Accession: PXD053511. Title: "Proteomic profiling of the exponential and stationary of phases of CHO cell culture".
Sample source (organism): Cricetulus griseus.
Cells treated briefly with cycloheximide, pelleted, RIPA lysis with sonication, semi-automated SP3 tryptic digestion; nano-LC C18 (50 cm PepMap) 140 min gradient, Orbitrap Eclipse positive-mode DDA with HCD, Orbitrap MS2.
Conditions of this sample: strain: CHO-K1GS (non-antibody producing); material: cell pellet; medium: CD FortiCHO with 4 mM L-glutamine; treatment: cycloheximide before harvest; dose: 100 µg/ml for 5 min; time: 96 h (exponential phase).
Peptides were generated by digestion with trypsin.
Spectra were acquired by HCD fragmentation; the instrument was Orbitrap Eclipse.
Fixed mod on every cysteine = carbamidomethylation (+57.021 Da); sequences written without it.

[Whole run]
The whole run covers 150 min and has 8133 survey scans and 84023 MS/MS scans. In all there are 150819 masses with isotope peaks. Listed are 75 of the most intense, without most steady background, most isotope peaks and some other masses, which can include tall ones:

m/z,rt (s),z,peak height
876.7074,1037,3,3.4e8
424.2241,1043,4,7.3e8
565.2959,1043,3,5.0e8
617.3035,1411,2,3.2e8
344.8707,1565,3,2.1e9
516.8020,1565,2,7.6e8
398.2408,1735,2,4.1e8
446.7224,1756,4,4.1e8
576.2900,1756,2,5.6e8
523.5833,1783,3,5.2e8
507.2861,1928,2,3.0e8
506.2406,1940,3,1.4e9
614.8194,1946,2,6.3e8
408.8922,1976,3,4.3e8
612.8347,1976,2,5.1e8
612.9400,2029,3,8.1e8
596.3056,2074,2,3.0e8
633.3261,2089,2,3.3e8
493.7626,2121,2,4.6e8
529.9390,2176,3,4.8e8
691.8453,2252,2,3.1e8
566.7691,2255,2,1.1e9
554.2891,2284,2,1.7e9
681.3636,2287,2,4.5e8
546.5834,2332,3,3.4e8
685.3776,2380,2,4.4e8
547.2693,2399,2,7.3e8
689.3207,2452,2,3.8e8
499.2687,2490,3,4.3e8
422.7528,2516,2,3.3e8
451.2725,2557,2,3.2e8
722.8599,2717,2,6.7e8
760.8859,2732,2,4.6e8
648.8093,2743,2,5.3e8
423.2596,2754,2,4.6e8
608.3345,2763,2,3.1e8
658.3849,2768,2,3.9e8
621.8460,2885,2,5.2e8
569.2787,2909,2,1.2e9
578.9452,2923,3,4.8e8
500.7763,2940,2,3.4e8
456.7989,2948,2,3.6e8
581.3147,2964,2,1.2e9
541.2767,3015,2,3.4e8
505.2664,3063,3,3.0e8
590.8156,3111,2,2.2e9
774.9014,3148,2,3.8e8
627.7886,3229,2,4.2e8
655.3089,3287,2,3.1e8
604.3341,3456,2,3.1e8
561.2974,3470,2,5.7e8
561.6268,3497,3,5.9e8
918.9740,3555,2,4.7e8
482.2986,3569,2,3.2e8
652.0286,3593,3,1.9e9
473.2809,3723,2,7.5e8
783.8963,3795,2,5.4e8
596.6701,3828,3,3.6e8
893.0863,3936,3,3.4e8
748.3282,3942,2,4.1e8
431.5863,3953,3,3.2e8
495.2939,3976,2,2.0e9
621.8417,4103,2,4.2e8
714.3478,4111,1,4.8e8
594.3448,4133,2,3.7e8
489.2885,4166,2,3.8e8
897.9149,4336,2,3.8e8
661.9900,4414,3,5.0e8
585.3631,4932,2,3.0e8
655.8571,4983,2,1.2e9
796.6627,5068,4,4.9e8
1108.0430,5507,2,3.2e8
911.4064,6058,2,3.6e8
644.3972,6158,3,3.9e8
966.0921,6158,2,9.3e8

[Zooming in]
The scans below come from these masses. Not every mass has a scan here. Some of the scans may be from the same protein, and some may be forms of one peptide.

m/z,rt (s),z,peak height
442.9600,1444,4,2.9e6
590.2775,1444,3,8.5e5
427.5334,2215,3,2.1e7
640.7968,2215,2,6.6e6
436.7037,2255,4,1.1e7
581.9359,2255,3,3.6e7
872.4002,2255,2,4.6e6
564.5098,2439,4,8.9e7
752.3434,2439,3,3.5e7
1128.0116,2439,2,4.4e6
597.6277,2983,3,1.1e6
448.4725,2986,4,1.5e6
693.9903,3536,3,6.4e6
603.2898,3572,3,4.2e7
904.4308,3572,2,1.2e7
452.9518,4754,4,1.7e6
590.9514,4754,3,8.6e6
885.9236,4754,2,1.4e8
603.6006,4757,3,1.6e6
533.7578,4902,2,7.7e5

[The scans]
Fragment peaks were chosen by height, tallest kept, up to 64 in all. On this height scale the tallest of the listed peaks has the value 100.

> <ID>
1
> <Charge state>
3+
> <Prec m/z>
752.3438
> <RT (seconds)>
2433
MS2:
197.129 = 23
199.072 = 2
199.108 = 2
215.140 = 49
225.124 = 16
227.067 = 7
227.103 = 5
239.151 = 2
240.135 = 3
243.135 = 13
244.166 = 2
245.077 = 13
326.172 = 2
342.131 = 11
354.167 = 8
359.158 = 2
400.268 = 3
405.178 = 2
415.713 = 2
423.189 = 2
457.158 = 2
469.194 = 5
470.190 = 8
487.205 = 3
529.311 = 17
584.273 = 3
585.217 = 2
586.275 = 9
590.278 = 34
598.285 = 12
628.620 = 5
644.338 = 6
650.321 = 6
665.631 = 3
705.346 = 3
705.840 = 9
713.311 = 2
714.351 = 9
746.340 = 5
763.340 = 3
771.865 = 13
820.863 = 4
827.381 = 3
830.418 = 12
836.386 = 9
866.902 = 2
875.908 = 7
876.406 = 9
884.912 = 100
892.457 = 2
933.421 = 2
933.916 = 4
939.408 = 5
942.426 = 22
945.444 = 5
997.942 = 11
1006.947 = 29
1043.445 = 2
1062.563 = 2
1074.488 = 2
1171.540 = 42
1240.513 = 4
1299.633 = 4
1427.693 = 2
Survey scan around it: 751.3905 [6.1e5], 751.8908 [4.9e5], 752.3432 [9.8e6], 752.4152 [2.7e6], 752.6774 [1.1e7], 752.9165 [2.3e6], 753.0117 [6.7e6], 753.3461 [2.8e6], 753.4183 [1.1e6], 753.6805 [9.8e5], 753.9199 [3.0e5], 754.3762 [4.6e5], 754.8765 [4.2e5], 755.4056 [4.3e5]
Proposed sequence: EIEDPEDQKPEDWDERPK (high)
Source protein: Calnexin (H671_7g18220, A0A061I3K8)
Peak identities: 199.108 is int. PE-CO, 215.140 is a(2), 225.124 is b(2)-H2O, 227.067 is int. ED-H2O, 227.103 is int. PE, 243.135 is b(2), 244.166 is y(2), 245.077 is int. ED, 342.131 is int. EDP, 354.167 is b(3)-H2O, 400.268 is y(3), 415.713 is y(6)++, 457.158 is int. DPED, 469.194 is b(4)-H2O, 470.190 is int. PEDQ, 487.205 is b(4), 529.311 is y(4), 586.275 is y(9)++, 598.285 is int. PEDQK, 628.620 is y(15)+++, 644.338 is y(5), 650.321 is y(10)++, 705.346 is y(11)-H2O++, 705.840 is y(11)-NH3++, 714.351 is y(11)++, 746.340 is precursor-H2O+++, 771.865 is y(12)++, 827.381 is y(13)-H2O++, 830.418 is y(6), 836.386 is y(13)++, 875.908 is y(14)-H2O++, 876.406 is y(14)-NH3++, 884.912 is y(14)++, 933.421 is y(15)-H2O++, 933.916 is y(15)-NH3++, 942.426 is y(15)++, 945.444 is y(7), 997.942 is y(16)-H2O++, 1006.947 is y(16)++, 1074.488 is y(8), 1171.540 is y(9), 1299.633 is y(10), 1427.693 is y(11)

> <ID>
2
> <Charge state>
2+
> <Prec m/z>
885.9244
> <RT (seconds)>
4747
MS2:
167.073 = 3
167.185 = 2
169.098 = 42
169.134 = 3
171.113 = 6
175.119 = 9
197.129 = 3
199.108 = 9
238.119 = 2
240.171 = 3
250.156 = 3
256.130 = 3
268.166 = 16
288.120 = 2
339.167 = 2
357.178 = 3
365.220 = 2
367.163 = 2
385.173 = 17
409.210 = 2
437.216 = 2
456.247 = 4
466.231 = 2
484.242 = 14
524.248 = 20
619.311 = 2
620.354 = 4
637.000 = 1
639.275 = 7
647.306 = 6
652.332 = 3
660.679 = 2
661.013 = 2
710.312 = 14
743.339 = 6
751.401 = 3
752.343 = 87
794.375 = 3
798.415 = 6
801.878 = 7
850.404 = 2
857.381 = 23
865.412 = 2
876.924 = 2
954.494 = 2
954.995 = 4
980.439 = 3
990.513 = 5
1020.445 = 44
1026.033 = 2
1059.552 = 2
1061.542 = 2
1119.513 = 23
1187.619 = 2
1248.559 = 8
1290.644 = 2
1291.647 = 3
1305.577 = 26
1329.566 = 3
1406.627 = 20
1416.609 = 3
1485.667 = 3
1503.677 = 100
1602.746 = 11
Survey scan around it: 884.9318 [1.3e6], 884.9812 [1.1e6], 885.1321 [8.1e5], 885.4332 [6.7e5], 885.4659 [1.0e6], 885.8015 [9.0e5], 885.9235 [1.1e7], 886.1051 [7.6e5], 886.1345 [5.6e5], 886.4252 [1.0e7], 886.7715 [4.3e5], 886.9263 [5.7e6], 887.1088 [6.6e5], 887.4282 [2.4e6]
Proposed sequence: APVPTGEVYFADSFDR (high)
Source protein: Calnexin (H671_7g18220, A0A061I3K8)
Peak identities: 169.098 is b(2), 169.134 is int. PV-CO, 171.113 is int. PT-CO, 175.119 is y(1), 197.129 is int. PV, 199.108 is int. PT, 238.119 is int. PTG-H2O, 240.171 is a(3), 250.156 is b(3)-H2O, 256.130 is int. PTG, 268.166 is b(3), 288.120 is int. TGE, 365.220 is b(4), 385.173 is int. PTGE, 437.216 is y(3), 484.242 is int. PTGEV, 524.248 is y(4), 639.275 is y(5), 647.306 is int. PTGEVY, 652.332 is b(7), 710.312 is y(6), 743.339 is y(13)-H2O++, 751.401 is b(8), 752.343 is y(13)++, 801.878 is y(14)++, 850.404 is y(15)++, 857.381 is y(7), 876.924 is precursor-H2O++, 1020.445 is y(8), 1061.542 is b(10), 1119.513 is y(9), 1248.559 is y(10), 1305.577 is y(11), 1406.627 is y(12), 1485.667 is y(13)-H2O, 1503.677 is y(13), 1602.746 is y(14)

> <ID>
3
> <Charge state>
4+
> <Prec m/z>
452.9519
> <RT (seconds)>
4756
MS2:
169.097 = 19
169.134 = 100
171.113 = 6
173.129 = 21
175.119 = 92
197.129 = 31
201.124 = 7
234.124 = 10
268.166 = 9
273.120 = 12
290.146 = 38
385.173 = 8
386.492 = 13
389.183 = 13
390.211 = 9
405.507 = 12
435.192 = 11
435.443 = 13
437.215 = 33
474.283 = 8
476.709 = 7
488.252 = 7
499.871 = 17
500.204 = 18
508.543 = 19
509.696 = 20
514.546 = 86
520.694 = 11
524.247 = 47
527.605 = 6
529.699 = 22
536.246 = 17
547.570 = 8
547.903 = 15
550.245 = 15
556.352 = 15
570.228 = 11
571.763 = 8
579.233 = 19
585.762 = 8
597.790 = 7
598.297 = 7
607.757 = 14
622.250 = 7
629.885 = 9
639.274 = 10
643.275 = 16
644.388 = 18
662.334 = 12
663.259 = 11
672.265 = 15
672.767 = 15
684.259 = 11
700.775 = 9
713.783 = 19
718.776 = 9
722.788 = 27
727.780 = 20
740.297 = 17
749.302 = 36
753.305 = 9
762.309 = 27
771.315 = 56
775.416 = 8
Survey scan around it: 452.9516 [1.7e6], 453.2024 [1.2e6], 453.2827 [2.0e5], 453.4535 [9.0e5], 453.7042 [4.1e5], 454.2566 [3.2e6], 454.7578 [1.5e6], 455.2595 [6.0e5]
Proposed sequence: no reliable match

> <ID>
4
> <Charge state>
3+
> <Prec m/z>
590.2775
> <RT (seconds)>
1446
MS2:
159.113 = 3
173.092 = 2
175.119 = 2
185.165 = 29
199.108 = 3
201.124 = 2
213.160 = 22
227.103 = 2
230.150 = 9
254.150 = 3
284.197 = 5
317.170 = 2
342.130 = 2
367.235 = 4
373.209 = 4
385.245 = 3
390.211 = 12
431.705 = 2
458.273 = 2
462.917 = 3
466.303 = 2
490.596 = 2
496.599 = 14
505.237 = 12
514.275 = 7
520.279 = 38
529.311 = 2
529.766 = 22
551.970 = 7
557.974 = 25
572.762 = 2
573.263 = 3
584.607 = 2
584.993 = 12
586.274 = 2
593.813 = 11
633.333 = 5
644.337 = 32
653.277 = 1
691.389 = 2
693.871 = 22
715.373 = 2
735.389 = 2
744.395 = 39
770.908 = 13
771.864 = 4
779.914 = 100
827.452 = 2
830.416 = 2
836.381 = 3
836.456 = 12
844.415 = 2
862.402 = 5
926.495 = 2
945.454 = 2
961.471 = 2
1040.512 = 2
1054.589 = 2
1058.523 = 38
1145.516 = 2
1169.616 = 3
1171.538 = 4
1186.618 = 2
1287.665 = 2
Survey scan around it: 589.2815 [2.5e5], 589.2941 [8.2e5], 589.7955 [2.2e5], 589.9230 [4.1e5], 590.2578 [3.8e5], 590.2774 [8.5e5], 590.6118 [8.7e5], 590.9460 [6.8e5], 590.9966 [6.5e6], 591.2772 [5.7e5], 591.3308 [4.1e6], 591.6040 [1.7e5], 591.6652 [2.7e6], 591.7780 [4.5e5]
Against scan 1, this peptide measures about 486.20 Da lighter. Recurring here: that scan's y(4), y(5), y(6), y(9), y(9)++, y(12)++ and y(13)++.
Proposed sequence: PEDQKPEDWDERPK (fairly high)
Source protein: Calnexin (H671_7g18220, A0A061I3K8)
Peak identities: 199.108 is a(2), 227.103 is b(2), 342.130 is b(3), 529.311 is y(4), 584.607 is precursor-NH3+++, 586.274 is y(9)++, 644.337 is y(5), 771.864 is y(12)++, 830.416 is y(6), 836.381 is y(13)++, 1171.538 is y(9)

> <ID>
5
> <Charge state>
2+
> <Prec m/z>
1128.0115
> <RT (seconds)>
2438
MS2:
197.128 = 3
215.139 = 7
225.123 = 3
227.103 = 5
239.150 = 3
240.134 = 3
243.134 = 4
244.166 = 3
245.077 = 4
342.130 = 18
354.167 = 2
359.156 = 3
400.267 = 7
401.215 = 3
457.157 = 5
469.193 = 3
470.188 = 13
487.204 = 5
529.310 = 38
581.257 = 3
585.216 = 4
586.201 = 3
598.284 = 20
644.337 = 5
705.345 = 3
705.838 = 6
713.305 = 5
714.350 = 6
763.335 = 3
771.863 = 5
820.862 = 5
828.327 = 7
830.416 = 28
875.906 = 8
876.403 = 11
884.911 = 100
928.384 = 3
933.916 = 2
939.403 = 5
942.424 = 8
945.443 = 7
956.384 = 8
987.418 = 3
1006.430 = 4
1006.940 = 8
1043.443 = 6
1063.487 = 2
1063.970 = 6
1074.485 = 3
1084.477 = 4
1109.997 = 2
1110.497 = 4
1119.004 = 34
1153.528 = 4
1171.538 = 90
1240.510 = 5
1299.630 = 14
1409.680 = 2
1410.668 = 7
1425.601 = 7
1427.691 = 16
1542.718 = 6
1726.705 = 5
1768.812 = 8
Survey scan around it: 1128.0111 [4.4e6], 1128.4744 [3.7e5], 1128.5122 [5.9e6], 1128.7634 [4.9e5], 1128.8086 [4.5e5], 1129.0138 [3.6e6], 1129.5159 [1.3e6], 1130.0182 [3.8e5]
The same neutral mass as scan 1, at another charge and at about the same time. Shared peaks include that scan's y(9), y(10), y(11), y(11)++, y(12)++, y(14)++, y(15)++ and y(16)++.
Proposed sequence: EIEDPEDQKPEDWDERPK (high)
Source protein: Calnexin (H671_7g18220, A0A061I3K8)
Peak identities: 215.139 is a(2), 225.123 is b(2)-H2O, 227.103 is int. PE, 243.134 is b(2), 244.166 is y(2), 245.077 is int. ED, 342.130 is int. EDP, 354.167 is b(3)-H2O, 400.267 is y(3), 457.157 is int. DPED, 469.193 is b(4)-H2O, 470.188 is int. PEDQ, 487.204 is b(4), 529.310 is y(4), 598.284 is int. PEDQK, 644.337 is y(5), 705.345 is y(11)-H2O++, 705.838 is y(11)-NH3++, 713.305 is b(6), 714.350 is y(11)++, 771.863 is y(12)++, 828.327 is b(7), 830.416 is y(6), 875.906 is y(14)-H2O++, 876.403 is y(14)-NH3++, 884.911 is y(14)++, 928.384 is b(15)++, 933.916 is y(15)-NH3++, 942.424 is y(15)++, 945.443 is y(7), 956.384 is b(8), 1006.430 is b(16)++, 1006.940 is y(16)++, 1063.487 is y(17)++, 1074.485 is y(8), 1084.477 is b(9), 1119.004 is precursor-H2O++, 1153.528 is y(9)-H2O, 1171.538 is y(9), 1299.630 is y(10), 1409.680 is y(11)-H2O, 1410.668 is y(11)-NH3, 1425.601 is b(12), 1427.691 is y(11), 1542.718 is y(12), 1726.705 is b(14), 1768.812 is y(14)

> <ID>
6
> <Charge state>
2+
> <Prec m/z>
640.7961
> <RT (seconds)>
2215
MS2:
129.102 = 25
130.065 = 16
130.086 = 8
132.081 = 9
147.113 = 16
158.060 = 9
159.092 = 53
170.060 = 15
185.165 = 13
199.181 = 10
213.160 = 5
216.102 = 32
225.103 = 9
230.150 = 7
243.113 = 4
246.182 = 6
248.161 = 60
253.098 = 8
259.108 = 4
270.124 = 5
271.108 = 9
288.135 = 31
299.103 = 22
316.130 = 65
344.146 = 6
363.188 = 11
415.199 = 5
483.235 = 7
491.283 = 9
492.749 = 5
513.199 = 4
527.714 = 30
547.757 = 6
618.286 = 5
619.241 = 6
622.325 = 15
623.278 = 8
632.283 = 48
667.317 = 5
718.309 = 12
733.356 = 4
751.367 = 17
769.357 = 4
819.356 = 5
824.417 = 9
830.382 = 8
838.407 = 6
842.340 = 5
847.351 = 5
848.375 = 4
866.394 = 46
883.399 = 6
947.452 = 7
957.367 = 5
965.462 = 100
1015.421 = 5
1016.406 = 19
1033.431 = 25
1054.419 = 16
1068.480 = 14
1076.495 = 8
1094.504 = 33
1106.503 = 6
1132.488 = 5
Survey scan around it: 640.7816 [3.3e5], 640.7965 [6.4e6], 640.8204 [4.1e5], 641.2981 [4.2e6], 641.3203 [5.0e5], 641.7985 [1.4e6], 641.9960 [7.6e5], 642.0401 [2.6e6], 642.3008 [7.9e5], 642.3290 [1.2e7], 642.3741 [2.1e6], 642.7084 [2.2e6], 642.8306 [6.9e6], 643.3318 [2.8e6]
Proposed sequence: WEVDEMKDTK (high)
Source protein: Calnexin (H671_7g18220, A0A061I3K8)
Peak identities: 129.102 is y(1)-H2O, 130.086 is y(1)-NH3, 147.113 is y(1), 159.092 is imm W, 230.150 is y(2)-H2O, 248.161 is y(2), 288.135 is a(2), 316.130 is b(2), 344.146 is int. EVD, 363.188 is y(3), 415.199 is b(3), 483.235 is y(8)++, 491.283 is y(4), 547.757 is y(9)++, 622.325 is y(5), 632.283 is precursor-NH3++, 733.356 is y(6)-H2O, 751.367 is y(6), 848.375 is y(7)-H2O, 866.394 is y(7), 947.452 is y(8)-H2O, 965.462 is y(8), 1015.421 is b(8)-H2O, 1016.406 is b(8)-NH3, 1033.431 is b(8), 1076.495 is y(9)-H2O, 1094.504 is y(9)

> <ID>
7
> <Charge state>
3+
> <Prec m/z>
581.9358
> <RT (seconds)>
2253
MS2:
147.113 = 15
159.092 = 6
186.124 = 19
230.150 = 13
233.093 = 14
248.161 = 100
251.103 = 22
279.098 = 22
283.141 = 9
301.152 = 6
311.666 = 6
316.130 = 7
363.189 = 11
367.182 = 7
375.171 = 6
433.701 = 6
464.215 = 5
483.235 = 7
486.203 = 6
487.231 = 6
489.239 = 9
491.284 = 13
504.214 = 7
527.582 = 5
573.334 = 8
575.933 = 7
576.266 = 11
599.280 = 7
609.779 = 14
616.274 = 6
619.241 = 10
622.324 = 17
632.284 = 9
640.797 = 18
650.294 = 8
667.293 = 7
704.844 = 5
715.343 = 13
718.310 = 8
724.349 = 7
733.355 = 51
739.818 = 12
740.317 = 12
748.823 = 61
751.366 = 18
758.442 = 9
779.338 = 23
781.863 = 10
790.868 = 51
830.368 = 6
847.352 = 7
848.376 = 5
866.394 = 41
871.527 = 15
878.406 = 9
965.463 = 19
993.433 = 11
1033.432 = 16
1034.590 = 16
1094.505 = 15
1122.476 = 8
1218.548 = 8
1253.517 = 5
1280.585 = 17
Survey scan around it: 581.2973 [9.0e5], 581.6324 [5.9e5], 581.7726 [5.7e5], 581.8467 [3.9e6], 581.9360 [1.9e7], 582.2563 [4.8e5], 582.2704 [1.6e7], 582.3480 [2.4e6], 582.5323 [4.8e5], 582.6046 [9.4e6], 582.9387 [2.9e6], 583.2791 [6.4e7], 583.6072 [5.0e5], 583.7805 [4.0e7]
Relative to scan 6, the neutral mass is about 463.21 Da heavier. The peaks in common include scan 6's y(3), y(4), y(5), y(6), y(7), y(8), y(8)++ and y(9). Shifted by that mass: scan 6's b(2) to 779.338 (b(6) here), b(3) to 878.406 (b(7) here).
Proposed sequence: YDGKWEVDEMKDTK (high)
Source protein: Calnexin (H671_7g18220, A0A061I3K8)
Peak identities: 147.113 is y(1), 159.092 is imm W, 186.124 is int. GK, 230.150 is y(2)-H2O, 248.161 is y(2), 251.103 is a(2), 279.098 is b(2), 301.152 is int. DGK, 311.666 is y(5)++, 316.130 is int. WE, 363.189 is y(3), 367.182 is y(6)-H2O++, 375.171 is int. MKD, 433.701 is y(7)++, 464.215 is b(4), 483.235 is y(8)++, 487.231 is int. DGKW, 489.239 is y(12)+++, 491.284 is y(4), 504.214 is int. DEMK, 527.582 is y(13)+++, 575.933 is precursor-H2O+++, 576.266 is precursor-NH3+++, 622.324 is y(5), 632.284 is b(5)-H2O, 640.797 is y(10)++, 650.294 is b(5), 704.844 is y(11)++, 724.349 is y(12)-H2O++, 733.355 is y(12)++, 739.818 is b(12)-H2O++, 740.317 is b(12)-NH3++, 748.823 is b(12)++, 751.366 is y(6), 779.338 is b(6), 781.863 is y(13)-H2O++, 790.868 is y(13)++, 848.376 is y(7)-H2O, 866.394 is y(7), 878.406 is b(7), 965.463 is y(8), 993.433 is b(8), 1094.505 is y(9), 1122.476 is b(9), 1253.517 is b(10), 1280.585 is y(10)

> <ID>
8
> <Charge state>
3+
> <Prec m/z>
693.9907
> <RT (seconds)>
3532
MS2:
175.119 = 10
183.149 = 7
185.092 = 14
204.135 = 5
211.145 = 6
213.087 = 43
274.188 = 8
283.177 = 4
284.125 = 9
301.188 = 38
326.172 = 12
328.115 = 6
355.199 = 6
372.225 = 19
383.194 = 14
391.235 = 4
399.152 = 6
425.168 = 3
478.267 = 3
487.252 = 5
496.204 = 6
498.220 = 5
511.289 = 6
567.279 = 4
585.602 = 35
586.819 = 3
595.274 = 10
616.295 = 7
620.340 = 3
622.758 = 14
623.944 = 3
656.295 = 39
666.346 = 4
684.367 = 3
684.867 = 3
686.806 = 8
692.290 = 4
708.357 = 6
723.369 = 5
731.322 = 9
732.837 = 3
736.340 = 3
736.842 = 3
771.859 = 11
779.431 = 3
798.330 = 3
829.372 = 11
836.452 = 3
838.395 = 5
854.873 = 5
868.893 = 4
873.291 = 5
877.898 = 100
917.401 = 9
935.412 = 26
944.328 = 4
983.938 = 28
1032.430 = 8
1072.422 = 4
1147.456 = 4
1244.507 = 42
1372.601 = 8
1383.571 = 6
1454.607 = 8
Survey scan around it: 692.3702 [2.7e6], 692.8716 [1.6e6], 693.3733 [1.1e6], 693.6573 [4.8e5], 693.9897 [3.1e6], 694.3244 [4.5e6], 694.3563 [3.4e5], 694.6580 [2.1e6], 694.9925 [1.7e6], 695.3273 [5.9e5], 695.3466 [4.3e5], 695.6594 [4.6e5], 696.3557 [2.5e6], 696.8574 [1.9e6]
Proposed sequence: IPDPDAVKPDDWDEDAPGK (high)
Source protein: Calnexin (H671_7g18220, A0A061I3K8)
Peak identities: 183.149 is a(2), 185.092 is int. PD-CO, 204.135 is y(2), 211.145 is b(2), 213.087 is int. PD, 283.177 is y(3)-H2O, 284.125 is int. PDA, 301.188 is y(3), 326.172 is b(3), 328.115 is int. DPD, 355.199 is y(4)-NH3, 372.225 is y(4), 383.194 is int. PDAV, 399.152 is int. DPDA, 425.168 is int. PDPD, 487.252 is y(5), 496.204 is int. PDPDA, 511.289 is int. PDAVK, 585.602 is y(16)+++, 595.274 is int. PDPDAV, 616.295 is y(6), 622.758 is y(11)++, 623.944 is y(17)+++, 656.295 is y(18)+++, 686.806 is y(12)++, 708.357 is b(7), 731.322 is y(7), 732.837 is b(13)++, 736.340 is y(13)++, 736.842 is y(13)++ isotope, 771.859 is y(14)++, 829.372 is y(15)++, 836.452 is b(8), 854.873 is b(15)++, 868.893 is y(16)-H2O++, 877.898 is y(16)++, 917.401 is y(8), 935.412 is y(17)++, 983.938 is y(18)++, 1032.430 is y(9), 1147.456 is y(10), 1244.507 is y(11), 1372.601 is y(12)

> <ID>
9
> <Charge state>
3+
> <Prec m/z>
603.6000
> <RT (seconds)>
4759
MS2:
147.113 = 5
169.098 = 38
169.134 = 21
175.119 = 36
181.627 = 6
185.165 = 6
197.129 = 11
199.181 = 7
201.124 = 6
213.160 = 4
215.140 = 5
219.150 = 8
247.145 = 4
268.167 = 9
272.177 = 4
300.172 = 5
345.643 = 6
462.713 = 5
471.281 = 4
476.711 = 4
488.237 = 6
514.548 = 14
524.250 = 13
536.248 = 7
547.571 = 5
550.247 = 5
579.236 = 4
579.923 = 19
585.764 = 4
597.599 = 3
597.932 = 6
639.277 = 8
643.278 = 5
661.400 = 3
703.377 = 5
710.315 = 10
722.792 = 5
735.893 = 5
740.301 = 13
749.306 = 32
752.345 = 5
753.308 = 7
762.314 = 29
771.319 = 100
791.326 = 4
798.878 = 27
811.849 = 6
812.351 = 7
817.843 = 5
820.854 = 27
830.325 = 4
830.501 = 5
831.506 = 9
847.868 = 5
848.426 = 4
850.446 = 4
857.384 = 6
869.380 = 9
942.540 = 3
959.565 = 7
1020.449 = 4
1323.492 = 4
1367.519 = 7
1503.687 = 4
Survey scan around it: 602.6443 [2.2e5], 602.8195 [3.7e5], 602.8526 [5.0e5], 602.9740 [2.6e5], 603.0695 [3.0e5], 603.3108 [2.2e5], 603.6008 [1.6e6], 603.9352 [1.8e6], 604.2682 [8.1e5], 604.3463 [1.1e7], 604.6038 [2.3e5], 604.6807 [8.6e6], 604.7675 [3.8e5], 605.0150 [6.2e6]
Against scan 2, this peptide measures about 37.94 Da heavier. The peaks in common include scan 2's b(2), b(3), y(1), y(4), y(5), y(6), y(7) and y(8). Shifted by that mass, divided by the ion's charge: scan 2's y(13)++ to 771.319, y(14)++ to 820.854, y(15)++ to 869.380.
Proposed sequence: APVPTGEVYFADSFDR with a calcium ion in place of two protons (+37.947 Da) (unlocalised) (fairly high)
Source protein: Calnexin (H671_7g18220, A0A061I3K8)
Peak identities: 169.098 is b(2), 169.134 is int. PV-CO, 175.119 is y(1), 197.129 is int. PV, 268.167 is b(3), 514.548 is y(13)+++, 524.250 is y(4), 547.571 is y(14)+++, 579.923 is y(15)+++, 597.599 is precursor-H2O+++, 597.932 is precursor-NH3+++, 639.277 is y(5), 710.315 is y(6), 722.792 is y(12)++, 762.314 is y(13)-H2O++, 771.319 is y(13)++, 811.849 is y(14)-H2O++, 812.351 is y(14)-H2O++ isotope, 820.854 is y(14)++, 857.384 is y(7), 869.380 is y(15)++, 1020.449 is y(8)

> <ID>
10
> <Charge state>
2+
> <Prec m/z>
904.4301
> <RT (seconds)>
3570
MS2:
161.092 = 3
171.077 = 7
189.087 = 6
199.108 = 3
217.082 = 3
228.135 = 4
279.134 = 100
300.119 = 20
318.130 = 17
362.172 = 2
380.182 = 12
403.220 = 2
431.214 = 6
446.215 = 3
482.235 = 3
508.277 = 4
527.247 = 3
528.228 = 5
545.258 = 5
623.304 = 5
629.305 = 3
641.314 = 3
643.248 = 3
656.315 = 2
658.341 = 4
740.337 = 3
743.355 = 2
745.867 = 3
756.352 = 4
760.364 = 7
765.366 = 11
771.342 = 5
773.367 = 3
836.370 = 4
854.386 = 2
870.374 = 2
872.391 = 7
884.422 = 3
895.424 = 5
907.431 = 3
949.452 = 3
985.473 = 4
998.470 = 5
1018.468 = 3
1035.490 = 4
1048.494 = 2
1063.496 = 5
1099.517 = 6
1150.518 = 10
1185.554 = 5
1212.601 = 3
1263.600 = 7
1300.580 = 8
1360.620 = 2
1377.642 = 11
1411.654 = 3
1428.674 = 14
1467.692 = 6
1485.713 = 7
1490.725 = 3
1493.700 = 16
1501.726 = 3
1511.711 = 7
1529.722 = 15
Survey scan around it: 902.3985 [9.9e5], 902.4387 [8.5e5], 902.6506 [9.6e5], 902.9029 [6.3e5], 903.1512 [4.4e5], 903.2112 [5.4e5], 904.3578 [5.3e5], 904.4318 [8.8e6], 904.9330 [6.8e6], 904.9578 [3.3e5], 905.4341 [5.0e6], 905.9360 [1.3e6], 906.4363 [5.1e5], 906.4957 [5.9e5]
Proposed sequence: TSELNLDQFHDKTPY (high)
Source protein: Calnexin (H671_7g18220, A0A061I3K8)
Peak identities: 161.092 is a(2), 171.077 is b(2)-H2O, 189.087 is b(2), 199.108 is int. TP, 217.082 is int. SE, 228.135 is int. LN, 279.134 is y(2), 300.119 is b(3)-H2O, 318.130 is b(3), 362.172 is y(3)-H2O, 380.182 is y(3), 403.220 is a(4), 431.214 is b(4), 482.235 is int. HDKT, 508.277 is y(4), 527.247 is b(5)-H2O, 528.228 is b(5)-NH3, 545.258 is b(5), 623.304 is y(5), 641.314 is b(6)-NH3, 658.341 is b(6), 745.867 is y(12)++, 760.364 is y(6), 765.366 is b(13)++, 773.367 is b(7), 895.424 is precursor-H2O++, 907.431 is y(7), 1018.468 is y(8)-NH3, 1035.490 is y(8), 1048.494 is b(9), 1150.518 is y(9), 1185.554 is b(10), 1263.600 is y(10), 1300.580 is b(11), 1360.620 is y(11)-NH3, 1377.642 is y(11), 1411.654 is b(12)-NH3, 1428.674 is b(12), 1490.725 is y(12), 1501.726 is a(13), 1511.711 is b(13)-H2O, 1529.722 is b(13)

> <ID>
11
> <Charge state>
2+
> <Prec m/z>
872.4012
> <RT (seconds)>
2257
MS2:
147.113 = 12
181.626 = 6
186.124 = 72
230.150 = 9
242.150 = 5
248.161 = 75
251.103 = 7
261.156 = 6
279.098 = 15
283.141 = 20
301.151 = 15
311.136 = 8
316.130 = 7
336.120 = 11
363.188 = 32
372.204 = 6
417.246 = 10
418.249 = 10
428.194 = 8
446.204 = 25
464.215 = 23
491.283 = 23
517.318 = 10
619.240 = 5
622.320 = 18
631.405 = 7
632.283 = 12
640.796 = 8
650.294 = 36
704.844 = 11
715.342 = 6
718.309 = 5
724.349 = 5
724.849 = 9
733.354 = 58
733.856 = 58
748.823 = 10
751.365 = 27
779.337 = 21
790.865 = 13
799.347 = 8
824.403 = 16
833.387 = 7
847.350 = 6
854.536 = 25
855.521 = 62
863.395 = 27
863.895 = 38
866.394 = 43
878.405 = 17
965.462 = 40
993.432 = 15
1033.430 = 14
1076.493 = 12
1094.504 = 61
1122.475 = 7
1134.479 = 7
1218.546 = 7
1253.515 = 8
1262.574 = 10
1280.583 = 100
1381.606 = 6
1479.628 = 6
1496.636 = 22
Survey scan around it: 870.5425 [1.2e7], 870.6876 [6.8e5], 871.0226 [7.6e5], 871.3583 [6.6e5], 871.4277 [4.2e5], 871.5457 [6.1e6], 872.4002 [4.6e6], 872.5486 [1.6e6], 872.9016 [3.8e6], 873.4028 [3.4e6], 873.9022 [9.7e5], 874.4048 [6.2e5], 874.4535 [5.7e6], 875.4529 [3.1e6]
Same neutral mass as scan 7, in a different charge state and at about the same time. The peaks in common include that scan's y(7), y(8), y(9), y(10), y(10)++, y(11)++, y(12)++ and y(13)++.
Proposed sequence: YDGKWEVDEMKDTK (high)
Source protein: Calnexin (H671_7g18220, A0A061I3K8)
Peak identities: 147.113 is y(1), 186.124 is int. GK, 230.150 is y(2)-H2O, 248.161 is y(2), 251.103 is a(2), 279.098 is b(2), 301.151 is int. DGK, 316.130 is int. WE, 336.120 is b(3), 363.188 is y(3), 372.204 is int. GKW, 446.204 is b(4)-H2O, 464.215 is b(4), 491.283 is y(4), 622.320 is y(5), 632.283 is b(5)-H2O, 640.796 is y(10)++, 650.294 is b(5), 704.844 is y(11)++, 724.349 is y(12)-H2O++, 724.849 is y(12)-H2O++ isotope, 733.354 is y(12)++, 733.856 is y(12)++ isotope, 748.823 is b(12)++, 751.365 is y(6), 779.337 is b(6), 790.865 is y(13)++, 799.347 is b(13)++, 863.395 is precursor-H2O++, 863.895 is precursor-H2O++ isotope, 866.394 is y(7), 878.405 is b(7), 965.462 is y(8), 993.432 is b(8), 1076.493 is y(9)-H2O, 1094.504 is y(9), 1122.475 is b(9), 1253.515 is b(10), 1262.574 is y(10)-H2O, 1280.583 is y(10), 1381.606 is b(11), 1496.636 is b(12)

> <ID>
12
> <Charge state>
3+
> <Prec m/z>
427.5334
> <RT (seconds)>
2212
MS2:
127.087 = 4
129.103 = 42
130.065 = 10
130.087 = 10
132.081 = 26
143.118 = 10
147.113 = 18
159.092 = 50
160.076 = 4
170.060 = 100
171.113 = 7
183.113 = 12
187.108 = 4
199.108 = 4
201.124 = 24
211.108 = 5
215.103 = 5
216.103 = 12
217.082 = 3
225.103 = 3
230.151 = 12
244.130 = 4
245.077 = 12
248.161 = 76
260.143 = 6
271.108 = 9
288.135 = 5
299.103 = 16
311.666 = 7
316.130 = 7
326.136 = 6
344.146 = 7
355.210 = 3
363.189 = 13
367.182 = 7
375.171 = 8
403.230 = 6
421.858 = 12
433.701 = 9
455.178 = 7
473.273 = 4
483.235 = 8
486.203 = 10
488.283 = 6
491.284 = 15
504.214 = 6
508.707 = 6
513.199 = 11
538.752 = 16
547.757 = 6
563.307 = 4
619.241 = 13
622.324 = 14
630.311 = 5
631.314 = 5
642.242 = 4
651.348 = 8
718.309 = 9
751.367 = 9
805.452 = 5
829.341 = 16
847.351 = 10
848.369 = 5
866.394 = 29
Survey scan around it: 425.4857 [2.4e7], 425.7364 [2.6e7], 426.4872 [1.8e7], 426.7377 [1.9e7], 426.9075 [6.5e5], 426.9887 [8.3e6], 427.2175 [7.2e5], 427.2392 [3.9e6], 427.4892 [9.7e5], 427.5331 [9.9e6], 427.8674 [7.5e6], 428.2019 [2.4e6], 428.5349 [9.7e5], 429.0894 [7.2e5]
Same neutral mass as scan 6, at another charge and at about the same time. Recurring here: that scan's y(2), y(3), y(4), y(5), y(6), y(7), y(8)++ and y(9)++.
Proposed sequence: WEVDEMKDTK (high)
Source protein: Calnexin (H671_7g18220, A0A061I3K8)
Peak identities: 129.103 is y(1)-H2O, 130.087 is y(1)-NH3, 147.113 is y(1), 159.092 is imm W, 187.108 is int. VD-CO, 215.103 is int. VD, 217.082 is int. DT, 230.151 is y(2)-H2O, 244.130 is int. KD, 245.077 is int. DE, 248.161 is y(2), 260.143 is int. MK, 288.135 is a(2), 311.666 is y(5)++, 316.130 is b(2), 326.136 is int. EVD-H2O, 344.146 is int. EVD, 363.189 is y(3), 367.182 is y(6)-H2O++, 375.171 is int. MKD, 421.858 is precursor-NH3+++, 433.701 is y(7)++, 473.273 is y(4)-H2O, 483.235 is y(8)++, 491.284 is y(4), 504.214 is int. DEMK, 508.707 is b(8)-NH3++, 538.752 is y(9)-H2O++, 547.757 is y(9)++, 622.324 is y(5), 751.367 is y(6), 866.394 is y(7)

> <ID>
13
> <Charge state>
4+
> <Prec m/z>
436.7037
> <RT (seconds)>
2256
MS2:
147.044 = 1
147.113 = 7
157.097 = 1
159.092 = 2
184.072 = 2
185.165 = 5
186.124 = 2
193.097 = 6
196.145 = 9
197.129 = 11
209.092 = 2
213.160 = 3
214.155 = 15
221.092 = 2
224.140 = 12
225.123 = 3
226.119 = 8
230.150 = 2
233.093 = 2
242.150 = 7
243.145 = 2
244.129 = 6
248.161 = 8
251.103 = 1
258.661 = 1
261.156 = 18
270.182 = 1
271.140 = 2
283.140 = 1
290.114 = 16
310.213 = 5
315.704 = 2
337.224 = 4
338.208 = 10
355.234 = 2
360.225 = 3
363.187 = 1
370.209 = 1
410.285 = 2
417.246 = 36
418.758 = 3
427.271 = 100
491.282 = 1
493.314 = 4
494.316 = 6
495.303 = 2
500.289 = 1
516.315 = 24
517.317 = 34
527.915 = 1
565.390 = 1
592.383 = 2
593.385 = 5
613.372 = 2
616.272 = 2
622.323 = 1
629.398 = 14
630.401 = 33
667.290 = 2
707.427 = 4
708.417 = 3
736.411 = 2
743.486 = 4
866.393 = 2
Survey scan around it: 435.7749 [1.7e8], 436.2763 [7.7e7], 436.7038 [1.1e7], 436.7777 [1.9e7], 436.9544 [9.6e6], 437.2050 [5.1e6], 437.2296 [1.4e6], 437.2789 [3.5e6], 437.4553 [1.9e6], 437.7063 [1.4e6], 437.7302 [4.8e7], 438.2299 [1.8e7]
Same neutral mass as scan 7, in a different charge state and at about the same time. Recurring here: scan 7's y(1), y(2), y(3), y(4), y(5) and y(7).
Proposed sequence: YDGKWEVDEMKDTK (fairly high)
Source protein: Calnexin (H671_7g18220, A0A061I3K8)
Peak identities: 147.113 is y(1), 159.092 is imm W, 230.150 is y(2)-H2O, 248.161 is y(2), 251.103 is a(2), 363.187 is y(3), 491.282 is y(4), 622.323 is y(5), 866.393 is y(7)
Further peaks fit a co-eluting peptide: QLIVGVNK, 2+, precursor 435.77. Ions: 242.150 is b(2), 261.156 is y(2), 355.234 is b(3), 360.225 is y(3), 417.246 is y(4), 516.315 is y(5), 629.398 is y(6)

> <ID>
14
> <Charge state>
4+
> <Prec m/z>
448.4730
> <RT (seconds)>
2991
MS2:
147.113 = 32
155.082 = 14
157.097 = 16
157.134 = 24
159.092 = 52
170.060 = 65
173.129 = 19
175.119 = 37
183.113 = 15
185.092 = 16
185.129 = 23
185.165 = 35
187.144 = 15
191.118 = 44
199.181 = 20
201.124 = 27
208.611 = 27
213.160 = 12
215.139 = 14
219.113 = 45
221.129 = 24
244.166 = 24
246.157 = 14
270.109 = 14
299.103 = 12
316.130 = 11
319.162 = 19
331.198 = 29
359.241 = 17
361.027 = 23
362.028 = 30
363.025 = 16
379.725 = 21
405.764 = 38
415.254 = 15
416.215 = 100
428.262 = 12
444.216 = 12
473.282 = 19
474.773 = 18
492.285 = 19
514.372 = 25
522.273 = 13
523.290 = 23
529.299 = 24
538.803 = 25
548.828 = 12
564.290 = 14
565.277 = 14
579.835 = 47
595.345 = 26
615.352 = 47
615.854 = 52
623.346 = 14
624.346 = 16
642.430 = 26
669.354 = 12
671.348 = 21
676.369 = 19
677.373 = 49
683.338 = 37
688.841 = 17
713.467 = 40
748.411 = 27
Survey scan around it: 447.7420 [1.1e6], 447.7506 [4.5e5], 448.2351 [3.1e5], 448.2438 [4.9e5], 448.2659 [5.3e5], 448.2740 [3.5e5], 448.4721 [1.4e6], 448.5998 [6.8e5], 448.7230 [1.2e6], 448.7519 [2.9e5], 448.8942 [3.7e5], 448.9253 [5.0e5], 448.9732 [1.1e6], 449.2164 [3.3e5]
Relative to scan 12, the neutral mass is about 510.28 Da heavier. Recurring here: that scan's b(2) and y(1). Shifted by that mass, divided by the ion's charge: scan 12's y(7)++ to 688.841 (y(12)++ here).
Proposed sequence: WEVDEMKDTKLPGDK (high)
Source protein: Calnexin (H671_7g18220, A0A061I3K8)
Peak identities: 147.113 is y(1), 159.092 is imm W, 208.611 is y(4)++, 270.109 is int. PGD, 316.130 is b(2), 319.162 is y(3), 379.725 is y(7)++, 416.215 is y(4), 444.216 is precursor-NH3++++, 492.285 is y(9)-H2O++, 529.299 is y(5), 688.841 is y(12)++

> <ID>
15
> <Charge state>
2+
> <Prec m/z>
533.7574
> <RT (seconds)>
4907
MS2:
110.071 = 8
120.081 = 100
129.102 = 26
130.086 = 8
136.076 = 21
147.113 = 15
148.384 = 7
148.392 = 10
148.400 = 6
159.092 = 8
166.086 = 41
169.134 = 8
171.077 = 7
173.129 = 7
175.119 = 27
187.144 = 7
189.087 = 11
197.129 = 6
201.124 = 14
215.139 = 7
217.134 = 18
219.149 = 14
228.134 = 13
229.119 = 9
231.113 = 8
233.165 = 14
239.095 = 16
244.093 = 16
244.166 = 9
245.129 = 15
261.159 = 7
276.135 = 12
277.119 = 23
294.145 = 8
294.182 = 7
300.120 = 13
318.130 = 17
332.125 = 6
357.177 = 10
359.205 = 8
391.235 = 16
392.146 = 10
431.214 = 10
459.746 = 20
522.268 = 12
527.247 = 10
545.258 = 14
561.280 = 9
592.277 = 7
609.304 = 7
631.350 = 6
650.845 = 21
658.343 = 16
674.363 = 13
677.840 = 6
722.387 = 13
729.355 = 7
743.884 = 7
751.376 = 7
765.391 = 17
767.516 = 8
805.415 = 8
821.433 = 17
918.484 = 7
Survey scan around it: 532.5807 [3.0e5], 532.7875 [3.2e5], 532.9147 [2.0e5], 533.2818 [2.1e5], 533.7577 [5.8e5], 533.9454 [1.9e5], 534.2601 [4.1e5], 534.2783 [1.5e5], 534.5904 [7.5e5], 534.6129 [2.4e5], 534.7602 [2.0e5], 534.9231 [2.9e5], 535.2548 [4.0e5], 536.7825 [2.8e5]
Relative to scan 10, the neutral mass is about 741.35 Da lighter. The peaks in common include that scan's b(2), b(3), b(4), b(5) and b(6). Moved by the same mass: scan 10's y(7) to 166.086 (y(1) here), y(8) to 294.145 (y(2) here).
Proposed sequence: TSELNLDQF (high)
Source protein: Calnexin (H671_7g18220, A0A061I3K8)
Peak identities: 120.081 is imm F, 166.086 is y(1), 171.077 is b(2)-H2O, 189.087 is b(2), 276.135 is y(2)-H2O, 277.119 is y(2)-NH3, 294.145 is y(2), 300.120 is b(3)-H2O, 318.130 is b(3), 357.177 is int. ELN, 392.146 is y(3)-NH3, 431.214 is b(4), 527.247 is b(5)-H2O, 545.258 is b(5), 658.343 is b(6)

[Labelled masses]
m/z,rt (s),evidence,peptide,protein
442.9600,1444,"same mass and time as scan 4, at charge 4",PEDQKPEDWDERPK,Calnexin (A0A061I3K8)
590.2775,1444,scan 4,PEDQKPEDWDERPK,Calnexin (A0A061I3K8)
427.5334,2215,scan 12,WEVDEMKDTK,Calnexin (A0A061I3K8)
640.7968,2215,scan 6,WEVDEMKDTK,Calnexin (A0A061I3K8)
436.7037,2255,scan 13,YDGKWEVDEMKDTK,Calnexin (A0A061I3K8)
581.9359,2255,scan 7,YDGKWEVDEMKDTK,Calnexin (A0A061I3K8)
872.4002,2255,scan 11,YDGKWEVDEMKDTK,Calnexin (A0A061I3K8)
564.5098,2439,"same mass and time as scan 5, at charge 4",EIEDPEDQKPEDWDERPK,Calnexin (A0A061I3K8)
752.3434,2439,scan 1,EIEDPEDQKPEDWDERPK,Calnexin (A0A061I3K8)
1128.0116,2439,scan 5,EIEDPEDQKPEDWDERPK,Calnexin (A0A061I3K8)
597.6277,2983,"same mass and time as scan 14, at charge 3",WEVDEMKDTKLPGDK,Calnexin (A0A061I3K8)
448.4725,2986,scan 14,WEVDEMKDTKLPGDK,Calnexin (A0A061I3K8)
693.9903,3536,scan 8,IPDPDAVKPDDWDEDAPGK,Calnexin (A0A061I3K8)
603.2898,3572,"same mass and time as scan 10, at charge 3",TSELNLDQFHDKTPY,Calnexin (A0A061I3K8)
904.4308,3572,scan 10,TSELNLDQFHDKTPY,Calnexin (A0A061I3K8)
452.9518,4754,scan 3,unlabelled,-
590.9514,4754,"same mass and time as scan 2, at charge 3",APVPTGEVYFADSFDR,Calnexin (A0A061I3K8)
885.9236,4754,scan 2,APVPTGEVYFADSFDR,Calnexin (A0A061I3K8)
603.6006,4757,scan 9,APVPTGEVYFADSFDR + a calcium ion in place of two protons (+37.947 Da) (site open),Calnexin (A0A061I3K8)
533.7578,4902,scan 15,TSELNLDQF,Calnexin (A0A061I3K8)

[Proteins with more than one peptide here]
- Scans 1, 2, 4, 5, 6, 7, 8, 9, 10, 11, 12, 13, 14 and 15: 9 peptides of Calnexin (H671_7g18220, A0A061I3K8). These scans cover residues 63-78, 101-119, 172-186 and 276-312 of its 1479 residues.